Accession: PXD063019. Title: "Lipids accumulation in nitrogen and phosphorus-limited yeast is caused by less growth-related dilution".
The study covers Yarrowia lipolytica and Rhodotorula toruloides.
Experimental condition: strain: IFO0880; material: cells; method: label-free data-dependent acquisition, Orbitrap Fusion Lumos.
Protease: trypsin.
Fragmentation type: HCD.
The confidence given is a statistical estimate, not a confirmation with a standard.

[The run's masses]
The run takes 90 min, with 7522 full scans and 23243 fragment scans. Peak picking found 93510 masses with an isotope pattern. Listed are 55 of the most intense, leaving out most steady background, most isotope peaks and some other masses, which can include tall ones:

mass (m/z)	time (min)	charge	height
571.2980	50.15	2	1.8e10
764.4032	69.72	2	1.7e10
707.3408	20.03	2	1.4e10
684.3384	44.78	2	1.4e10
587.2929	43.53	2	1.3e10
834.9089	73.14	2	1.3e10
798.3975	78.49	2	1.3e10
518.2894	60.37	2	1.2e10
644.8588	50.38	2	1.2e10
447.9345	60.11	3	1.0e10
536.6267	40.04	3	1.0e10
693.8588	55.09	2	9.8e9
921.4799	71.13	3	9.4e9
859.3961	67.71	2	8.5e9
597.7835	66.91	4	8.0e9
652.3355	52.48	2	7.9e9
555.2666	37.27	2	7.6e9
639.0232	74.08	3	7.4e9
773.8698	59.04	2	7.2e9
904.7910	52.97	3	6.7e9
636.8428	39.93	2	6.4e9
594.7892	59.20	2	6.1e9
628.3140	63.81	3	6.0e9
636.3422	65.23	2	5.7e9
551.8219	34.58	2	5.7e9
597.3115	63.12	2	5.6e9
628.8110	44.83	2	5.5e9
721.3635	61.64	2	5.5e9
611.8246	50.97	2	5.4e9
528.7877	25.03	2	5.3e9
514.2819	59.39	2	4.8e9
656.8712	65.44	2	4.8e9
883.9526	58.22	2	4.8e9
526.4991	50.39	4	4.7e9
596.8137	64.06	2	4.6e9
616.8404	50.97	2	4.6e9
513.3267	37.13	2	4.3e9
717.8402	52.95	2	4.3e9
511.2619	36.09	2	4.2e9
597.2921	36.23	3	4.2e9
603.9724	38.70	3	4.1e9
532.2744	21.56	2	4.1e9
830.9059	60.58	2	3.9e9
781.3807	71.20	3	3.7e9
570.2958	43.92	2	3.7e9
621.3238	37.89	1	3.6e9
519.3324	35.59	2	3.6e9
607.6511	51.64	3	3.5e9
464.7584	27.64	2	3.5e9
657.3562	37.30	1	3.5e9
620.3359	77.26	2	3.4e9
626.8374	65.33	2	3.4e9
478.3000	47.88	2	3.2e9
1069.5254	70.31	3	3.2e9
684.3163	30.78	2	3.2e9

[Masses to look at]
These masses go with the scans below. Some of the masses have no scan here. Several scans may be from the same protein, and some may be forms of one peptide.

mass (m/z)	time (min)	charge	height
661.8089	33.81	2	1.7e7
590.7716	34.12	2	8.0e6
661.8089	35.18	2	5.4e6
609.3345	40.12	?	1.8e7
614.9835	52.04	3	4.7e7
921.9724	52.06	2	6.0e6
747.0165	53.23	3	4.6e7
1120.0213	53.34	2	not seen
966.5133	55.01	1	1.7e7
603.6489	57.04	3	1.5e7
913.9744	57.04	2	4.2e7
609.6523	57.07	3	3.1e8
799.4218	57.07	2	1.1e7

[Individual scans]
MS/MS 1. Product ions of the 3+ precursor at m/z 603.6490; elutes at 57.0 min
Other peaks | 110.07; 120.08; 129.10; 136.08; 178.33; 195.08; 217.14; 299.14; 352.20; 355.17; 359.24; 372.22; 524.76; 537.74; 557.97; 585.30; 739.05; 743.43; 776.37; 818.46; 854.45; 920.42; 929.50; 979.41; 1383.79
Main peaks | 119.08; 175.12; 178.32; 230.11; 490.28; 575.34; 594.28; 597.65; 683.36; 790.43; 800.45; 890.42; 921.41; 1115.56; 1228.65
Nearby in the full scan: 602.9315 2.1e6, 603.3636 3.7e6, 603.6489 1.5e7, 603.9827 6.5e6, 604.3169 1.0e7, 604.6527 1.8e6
Rank 1: TQTLHLGEEGGT(-h2o)IMIAR (confidence 0.85)
From: BY PROTMAP: gi|342320734|gb|EGU12673.1| Proteophosphoglycan ppg4 [Rhodotorula glutinis ATCC 204091] (FGENESH: predicted gene_1.530, A0A0K3C4U4)
Labelled peaks:
mz,ion
175.12,y1
359.24,y3
490.28,y4
743.43,y7
372.22,y7++
800.45,y8
929.50,y9
1115.56,y11
1228.65,y12
683.36,y13++
790.43,y15++
854.45,y16++
230.11,b2
524.76,b10-H2O++
597.65,prec-H2O+++
352.20,int. TLH
110.07,imm. H

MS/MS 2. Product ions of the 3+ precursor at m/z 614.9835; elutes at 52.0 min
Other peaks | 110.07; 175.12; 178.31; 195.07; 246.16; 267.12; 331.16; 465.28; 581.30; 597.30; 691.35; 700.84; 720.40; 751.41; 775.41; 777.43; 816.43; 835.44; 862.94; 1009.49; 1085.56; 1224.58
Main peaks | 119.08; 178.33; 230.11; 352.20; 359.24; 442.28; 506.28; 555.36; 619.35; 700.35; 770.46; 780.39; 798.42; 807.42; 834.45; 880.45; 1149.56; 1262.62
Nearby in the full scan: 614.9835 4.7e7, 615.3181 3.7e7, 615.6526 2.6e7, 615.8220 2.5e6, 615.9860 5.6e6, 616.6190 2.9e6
Compared with scan 1, this peptide measures about 34.00 Da heavier. Recurring here: that scan's b2, y1 and y3. Shifted by that mass, divided by the ion's charge: scan 1's y7 to 777.43, y8 to 834.45, y11 to 1149.56, y13++ to 700.35, y15++ to 807.42.
Rank 1: TQTLHLGEEGGTIM(ox)IAR (confidence 0.99)
From: BY PROTMAP: gi|342320734|gb|EGU12673.1| Proteophosphoglycan ppg4 [Rhodotorula glutinis ATCC 204091] (FGENESH: predicted gene_1.530, A0A0K3C4U4)
Labelled peaks:
mz,ion
175.12,y1
246.16,y2
359.24,y3
506.28,y4
619.35,y5
720.40,y6
777.43,y7
834.45,y8
1149.56,y11
1262.62,y12
700.35,y13++
807.42,y15++
230.11,b2
331.16,b3
581.30,b5
751.41,b7
880.45,b8
1009.49,b9
1224.58,b12
442.28,y4-CH4SO
555.36,y5-CH4SO
352.20,y6-NH3++
816.43,y8-H2O
1085.56,y11-CH4SO
691.35,y13-H2O++
798.42,y15-H2O++
862.94,y16-NH3++
465.28,int. TLHL
110.07,imm. H

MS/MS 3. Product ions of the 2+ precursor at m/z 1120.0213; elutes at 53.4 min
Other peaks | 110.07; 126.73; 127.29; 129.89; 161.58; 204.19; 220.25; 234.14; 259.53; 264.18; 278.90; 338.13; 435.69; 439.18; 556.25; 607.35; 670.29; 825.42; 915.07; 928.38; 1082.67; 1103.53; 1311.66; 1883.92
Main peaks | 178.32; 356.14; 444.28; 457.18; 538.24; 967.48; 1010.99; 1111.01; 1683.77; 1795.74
Rank 1: SMHTVNEEGSTVAASMYPLSK (confidence 0.99)
From: Uncharacterized protein (FGENESH: predicted gene_10.150, A0A0K3CL82)
Labelled peaks:
mz,ion
234.14,y2
444.28,y4
607.35,y5
825.42,y7
967.48,y9
1311.66,y13
1683.77,y16
1883.92,y18
1010.99,y19++
356.14,b3
457.18,b4
556.25,b5
670.29,b6
928.38,b8
1795.74,b17
338.13,b3-H2O
439.18,b4-H2O
538.24,b5-H2O
1111.01,prec-H2O++
110.07,imm. H

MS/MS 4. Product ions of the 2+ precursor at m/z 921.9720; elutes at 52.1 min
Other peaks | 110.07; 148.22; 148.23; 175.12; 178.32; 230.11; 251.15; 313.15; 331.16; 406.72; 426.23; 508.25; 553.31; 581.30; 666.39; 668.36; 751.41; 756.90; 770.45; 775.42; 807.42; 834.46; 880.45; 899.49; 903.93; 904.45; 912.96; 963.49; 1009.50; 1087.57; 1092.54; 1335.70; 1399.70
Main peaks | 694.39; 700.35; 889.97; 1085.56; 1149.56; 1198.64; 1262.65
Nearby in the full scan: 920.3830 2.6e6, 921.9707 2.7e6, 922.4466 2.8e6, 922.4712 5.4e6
The same neutral mass as scan 2, in a different charge state and at about the same time. Recurring here: that scan's b8, b9, y1, y8, y11, y12, y13++ and y15++.
Rank 1: TQTLHLGEEGGTIM(ox)IAR (confidence 0.99)
From: BY PROTMAP: gi|342320734|gb|EGU12673.1| Proteophosphoglycan ppg4 [Rhodotorula glutinis ATCC 204091] (FGENESH: predicted gene_1.530, A0A0K3C4U4)
Labelled peaks:
mz,ion
175.12,y1
834.46,y8
963.49,y9
1092.54,y10
1149.56,y11
1262.65,y12
1399.70,y13
700.35,y13++
756.90,y14++
807.42,y15++
230.11,b2
331.16,b3
581.30,b5
694.39,b6
751.41,b7
880.45,b8
1009.50,b9
899.49,y9-CH4SO
1085.56,y11-CH4SO
1198.64,y12-CH4SO
1335.70,y13-CH4SO
668.36,y13-CH4SO++
775.42,y15-CH4SO++
313.15,b3-H2O
426.23,b4-H2O
553.31,a5
666.39,a6
889.97,prec-CH4SO++
912.96,prec-H2O++
251.15,int. LH
110.07,imm. H

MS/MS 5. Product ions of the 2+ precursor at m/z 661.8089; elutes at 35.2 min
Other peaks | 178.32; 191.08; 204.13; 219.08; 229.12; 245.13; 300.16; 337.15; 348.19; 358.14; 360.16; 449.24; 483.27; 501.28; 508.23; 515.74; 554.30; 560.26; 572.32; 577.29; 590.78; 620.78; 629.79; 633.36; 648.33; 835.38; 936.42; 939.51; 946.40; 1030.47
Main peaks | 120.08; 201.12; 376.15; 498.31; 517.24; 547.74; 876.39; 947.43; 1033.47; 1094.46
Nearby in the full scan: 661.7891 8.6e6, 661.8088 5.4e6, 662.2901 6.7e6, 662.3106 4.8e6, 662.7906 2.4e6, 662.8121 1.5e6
Rank 1: AAFPTATEEEEK (confidence 0.90)
From: BY PROTMAP: gi|342320734|gb|EGU12673.1| Proteophosphoglycan ppg4 [Rhodotorula glutinis ATCC 204091] (FGENESH: predicted gene_1.530, A0A0K3C4U4)
Labelled peaks:
mz,ion
835.38,y7
936.42,y8
1033.47,y9
517.24,y9++
590.78,y10++
508.23,y9-H2O++
120.08,imm. F

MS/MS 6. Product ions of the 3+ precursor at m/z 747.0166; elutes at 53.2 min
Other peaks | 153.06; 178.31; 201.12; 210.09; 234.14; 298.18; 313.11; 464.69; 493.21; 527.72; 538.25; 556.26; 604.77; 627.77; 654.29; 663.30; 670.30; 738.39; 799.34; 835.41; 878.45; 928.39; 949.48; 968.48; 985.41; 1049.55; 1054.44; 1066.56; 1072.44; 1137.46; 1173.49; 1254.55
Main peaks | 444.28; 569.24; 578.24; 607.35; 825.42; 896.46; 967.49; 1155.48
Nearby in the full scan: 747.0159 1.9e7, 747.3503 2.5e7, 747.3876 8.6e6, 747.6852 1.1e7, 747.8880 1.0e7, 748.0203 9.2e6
The same neutral mass as scan 3, at another charge and at about the same time. Recurring here: scan 3's b5, b6, b8, y2, y4, y5, y7 and y9.
Rank 1: SMHTVNEEGSTVAASMYPLSK (confidence 0.99)
From: Uncharacterized protein (FGENESH: predicted gene_10.150, A0A0K3CL82)
Labelled peaks:
mz,ion
234.14,y2
444.28,y4
607.35,y5
738.39,y6
825.42,y7
896.46,y8
967.49,y9
1066.56,y10
556.26,b5
670.30,b6
799.34,b7
928.39,b8
464.69,b8++
985.41,b9
493.21,b9++
1072.44,b10
1173.49,b11
878.45,y8-H2O
949.48,y9-H2O
538.25,b5-H2O
1054.44,b10-H2O
527.72,b10-H2O++
1155.48,b11-H2O
578.24,b11-H2O++
1254.55,b12-H2O
627.77,b12-H2O++
663.30,b13-H2O++
201.12,int. TV
298.18,int. PLS

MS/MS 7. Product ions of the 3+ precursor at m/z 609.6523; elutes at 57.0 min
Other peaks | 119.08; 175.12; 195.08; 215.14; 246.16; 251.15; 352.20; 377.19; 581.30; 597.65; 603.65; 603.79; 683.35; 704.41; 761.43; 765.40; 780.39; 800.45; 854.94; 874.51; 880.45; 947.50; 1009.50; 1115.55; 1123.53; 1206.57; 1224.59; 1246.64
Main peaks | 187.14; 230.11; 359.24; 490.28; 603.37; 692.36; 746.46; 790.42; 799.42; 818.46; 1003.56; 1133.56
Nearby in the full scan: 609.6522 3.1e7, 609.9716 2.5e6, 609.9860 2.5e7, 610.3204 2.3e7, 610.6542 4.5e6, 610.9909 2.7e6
Against scan 2, the neutral mass is about 15.99 Da lighter. Recurring here: scan 2's b2, b5, b8, b9, b12, y1, y2 and y3. Shifted by that mass: that scan's y4 to 490.28, y5 to 603.37, y6 to 704.41, y7 to 761.43, y8 to 818.46.
Rank 1: TQTLHLGEEGGTIMIAR (confidence 0.99)
From: BY PROTMAP: gi|342320734|gb|EGU12673.1| Proteophosphoglycan ppg4 [Rhodotorula glutinis ATCC 204091] (FGENESH: predicted gene_1.530, A0A0K3C4U4)
Labelled peaks:
mz,ion
175.12,y1
246.16,y2
359.24,y3
490.28,y4
603.37,y5
704.41,y6
761.43,y7
818.46,y8
947.50,y9
1133.56,y11
1246.64,y12
692.36,y13++
799.42,y15++
230.11,b2
581.30,b5
880.45,b8
1009.50,b9
1123.53,b11
1224.59,b12
800.45,y8-H2O
1115.55,y11-H2O
683.35,y13-H2O++
790.42,y15-H2O++
854.94,y16-NH3++
1206.57,b12-H2O
603.79,b12-H2O++
603.65,prec-H2O+++
187.14,int. TL-CO
215.14,int. TL
251.15,int. LH
352.20,int. TLH

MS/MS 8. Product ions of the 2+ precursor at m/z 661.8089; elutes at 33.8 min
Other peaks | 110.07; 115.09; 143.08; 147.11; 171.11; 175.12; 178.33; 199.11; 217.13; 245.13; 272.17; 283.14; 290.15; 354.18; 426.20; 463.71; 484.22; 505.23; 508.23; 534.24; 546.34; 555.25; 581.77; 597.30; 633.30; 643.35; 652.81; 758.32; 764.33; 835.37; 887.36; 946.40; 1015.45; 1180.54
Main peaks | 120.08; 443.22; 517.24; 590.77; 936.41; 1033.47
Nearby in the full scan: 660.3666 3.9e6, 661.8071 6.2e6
The same precursor as scan 5. The peaks in common include scan 5's y7, y8, y9, y9++ and y10++.
Rank 1: AAFPTATEEEEK (confidence 0.99)
From: BY PROTMAP: gi|342320734|gb|EGU12673.1| Proteophosphoglycan ppg4 [Rhodotorula glutinis ATCC 204091] (FGENESH: predicted gene_1.530, A0A0K3C4U4)
Labelled peaks:
mz,ion
147.11,y1
534.24,y4
764.33,y6
835.37,y7
936.41,y8
1033.47,y9
517.24,y9++
1180.54,y10
590.77,y10++
143.08,b2
290.15,b3
1015.45,y9-H2O
508.23,y9-H2O++
581.77,y10-H2O++
115.09,a2
652.81,prec-H2O++
171.11,int. PT-CO
199.11,int. PT
217.13,int. FP-CO
245.13,int. FP
120.08,imm. F

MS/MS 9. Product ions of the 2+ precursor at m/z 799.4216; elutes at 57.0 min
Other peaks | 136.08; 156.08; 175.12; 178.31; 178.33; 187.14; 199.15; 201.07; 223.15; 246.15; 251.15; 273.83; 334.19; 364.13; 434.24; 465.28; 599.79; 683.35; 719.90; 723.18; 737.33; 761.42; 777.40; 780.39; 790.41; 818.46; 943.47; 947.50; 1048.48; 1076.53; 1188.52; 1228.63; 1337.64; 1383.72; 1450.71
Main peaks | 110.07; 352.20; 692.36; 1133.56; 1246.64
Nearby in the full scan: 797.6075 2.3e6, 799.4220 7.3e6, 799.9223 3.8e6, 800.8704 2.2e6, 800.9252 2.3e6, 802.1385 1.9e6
Against scan 7, this peptide measures about 229.11 Da lighter. The two peak together, so the shorter may have broken off the longer in the ion source. Recurring here: scan 7's y1, y2, y8, y9, y11, y12 and y13++. Shifted by that mass: that scan's b5 to 352.20 (b3 here), b9 to 780.39 (b7 here).
Rank 1: TLHLGEEGGTIMIAR (confidence 0.99)
From: BY PROTMAP: gi|342320734|gb|EGU12673.1| Proteophosphoglycan ppg4 [Rhodotorula glutinis ATCC 204091] (FGENESH: predicted gene_1.530, A0A0K3C4U4)
Labelled peaks:
mz,ion
175.12,y1
246.15,y2
818.46,y8
947.50,y9
1076.53,y10
1133.56,y11
1246.64,y12
692.36,y13++
352.20,b3
465.28,b4
780.39,b7
1228.63,y12-H2O
683.35,y13-H2O++
334.19,b3-H2O
187.14,a2
790.41,prec-H2O++
223.15,int. LH-CO
251.15,int. LH
110.07,imm. H

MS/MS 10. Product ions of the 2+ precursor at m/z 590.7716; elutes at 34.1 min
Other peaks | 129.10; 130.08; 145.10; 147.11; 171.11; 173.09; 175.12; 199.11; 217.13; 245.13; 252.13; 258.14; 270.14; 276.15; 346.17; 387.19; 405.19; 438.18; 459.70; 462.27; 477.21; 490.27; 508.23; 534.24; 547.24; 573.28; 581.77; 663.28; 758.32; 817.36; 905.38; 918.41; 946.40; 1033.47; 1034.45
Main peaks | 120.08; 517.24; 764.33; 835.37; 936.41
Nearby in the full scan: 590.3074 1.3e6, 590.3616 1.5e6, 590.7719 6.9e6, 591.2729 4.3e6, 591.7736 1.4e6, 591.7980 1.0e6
Relative to scan 5, this peptide measures about 142.07 Da lighter. Recurring here: scan 5's y7, y8, y9 and y9++.
Rank 1: FPTATEEEEK (confidence 0.99)
From: BY PROTMAP: gi|342320734|gb|EGU12673.1| Proteophosphoglycan ppg4 [Rhodotorula glutinis ATCC 204091] (FGENESH: predicted gene_1.530, A0A0K3C4U4)
Labelled peaks:
mz,ion
147.11,y1
276.15,y2
405.19,y3
534.24,y4
663.28,y5
764.33,y6
835.37,y7
936.41,y8
1033.47,y9
517.24,y9++
245.13,b2
346.17,b3
905.38,b8
129.10,y1-H2O
130.08,y1-NH3
258.14,y2-H2O
387.19,y3-H2O
817.36,y7-H2O
918.41,y8-H2O
459.70,y8-H2O++
508.23,y9-H2O++
217.13,a2
581.77,prec-H2O++
145.10,int. TA-CO
171.11,int. PT-CO
173.09,int. TA
199.11,int. PT
252.13,int. PTA-H2O
270.14,int. PTA
120.08,imm. F

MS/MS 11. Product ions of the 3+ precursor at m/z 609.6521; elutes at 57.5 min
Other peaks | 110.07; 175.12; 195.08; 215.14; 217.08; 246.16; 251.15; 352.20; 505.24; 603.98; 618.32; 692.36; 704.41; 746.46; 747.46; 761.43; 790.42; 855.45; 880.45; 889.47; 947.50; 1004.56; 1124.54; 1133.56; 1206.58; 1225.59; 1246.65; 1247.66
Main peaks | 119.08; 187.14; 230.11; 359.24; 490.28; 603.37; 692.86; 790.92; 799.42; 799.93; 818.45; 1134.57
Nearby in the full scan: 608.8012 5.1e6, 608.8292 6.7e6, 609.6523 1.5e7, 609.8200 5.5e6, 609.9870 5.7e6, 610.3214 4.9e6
Same precursor as scan 7 and at about the same time. Shared peaks include that scan's y6, y7, y8, y9, y11, y12, y13++ and y15++.
Rank 1: TQTLHLGEEGGTIMIAR (confidence 0.99)
From: BY PROTMAP: gi|342320734|gb|EGU12673.1| Proteophosphoglycan ppg4 [Rhodotorula glutinis ATCC 204091] (FGENESH: predicted gene_1.530, A0A0K3C4U4)
Labelled peaks:
mz,ion
175.12,y1
246.16,y2
359.24,y3
490.28,y4
603.37,y5
704.41,y6
761.43,y7
818.45,y8
947.50,y9
1133.56,y11
1246.65,y12
692.36,y13++
799.42,y15++
230.11,b2
880.45,b8
790.42,y15-H2O++
1206.58,b12-H2O
187.14,int. TL-CO
215.14,int. TL
251.15,int. LH
352.20,int. TLH
110.07,imm. H
692.86,y13++ isotope
1134.57,y11 isotope
1247.66,y12 isotope

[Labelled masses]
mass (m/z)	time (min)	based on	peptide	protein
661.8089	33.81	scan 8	AAFPTATEEEEK	BY PROTMAP: gi|342320734|gb|EGU12673.1| Proteophosphoglycan ppg4 [Rhodotorula glutinis ATCC 204091] (A0A0K3C4U4)
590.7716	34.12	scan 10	FPTATEEEEK	BY PROTMAP: gi|342320734|gb|EGU12673.1| Proteophosphoglycan ppg4 [Rhodotorula glutinis ATCC 204091] (A0A0K3C4U4)
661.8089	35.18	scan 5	AAFPTATEEEEK	BY PROTMAP: gi|342320734|gb|EGU12673.1| Proteophosphoglycan ppg4 [Rhodotorula glutinis ATCC 204091] (A0A0K3C4U4)
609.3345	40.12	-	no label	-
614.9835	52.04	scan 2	TQTLHLGEEGGTIM(ox)IAR	BY PROTMAP: gi|342320734|gb|EGU12673.1| Proteophosphoglycan ppg4 [Rhodotorula glutinis ATCC 204091] (A0A0K3C4U4)
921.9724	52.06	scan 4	TQTLHLGEEGGTIM(ox)IAR	BY PROTMAP: gi|342320734|gb|EGU12673.1| Proteophosphoglycan ppg4 [Rhodotorula glutinis ATCC 204091] (A0A0K3C4U4)
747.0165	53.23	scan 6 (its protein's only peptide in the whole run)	SMHTVNEEGSTVAASMYPLSK	Uncharacterized protein (A0A0K3CL82) (rests on one peptide)
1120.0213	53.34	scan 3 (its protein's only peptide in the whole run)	SMHTVNEEGSTVAASMYPLSK	Uncharacterized protein (A0A0K3CL82) (rests on one peptide)
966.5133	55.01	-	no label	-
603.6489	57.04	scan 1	TQTLHLGEEGGT(-h2o)IMIAR	BY PROTMAP: gi|342320734|gb|EGU12673.1| Proteophosphoglycan ppg4 [Rhodotorula glutinis ATCC 204091] (A0A0K3C4U4)
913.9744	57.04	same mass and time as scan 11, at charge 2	TQTLHLGEEGGTIMIAR	BY PROTMAP: gi|342320734|gb|EGU12673.1| Proteophosphoglycan ppg4 [Rhodotorula glutinis ATCC 204091] (A0A0K3C4U4)
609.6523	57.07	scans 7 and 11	TQTLHLGEEGGTIMIAR	BY PROTMAP: gi|342320734|gb|EGU12673.1| Proteophosphoglycan ppg4 [Rhodotorula glutinis ATCC 204091] (A0A0K3C4U4)
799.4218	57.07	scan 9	TLHLGEEGGTIMIAR	BY PROTMAP: gi|342320734|gb|EGU12673.1| Proteophosphoglycan ppg4 [Rhodotorula glutinis ATCC 204091] (A0A0K3C4U4)

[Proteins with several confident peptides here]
- Scans 1, 2, 4, 5, 7, 8, 9, 10 and 11: 4 peptides of BY PROTMAP: gi|342320734|gb|EGU12673.1| Proteophosphoglycan ppg4 [Rhodotorula glutinis ATCC 204091] (FGENESH: predicted gene_1.530, A0A0K3C4U4). These scans cover residues 123-139 and 169-180 of its 1547 residues.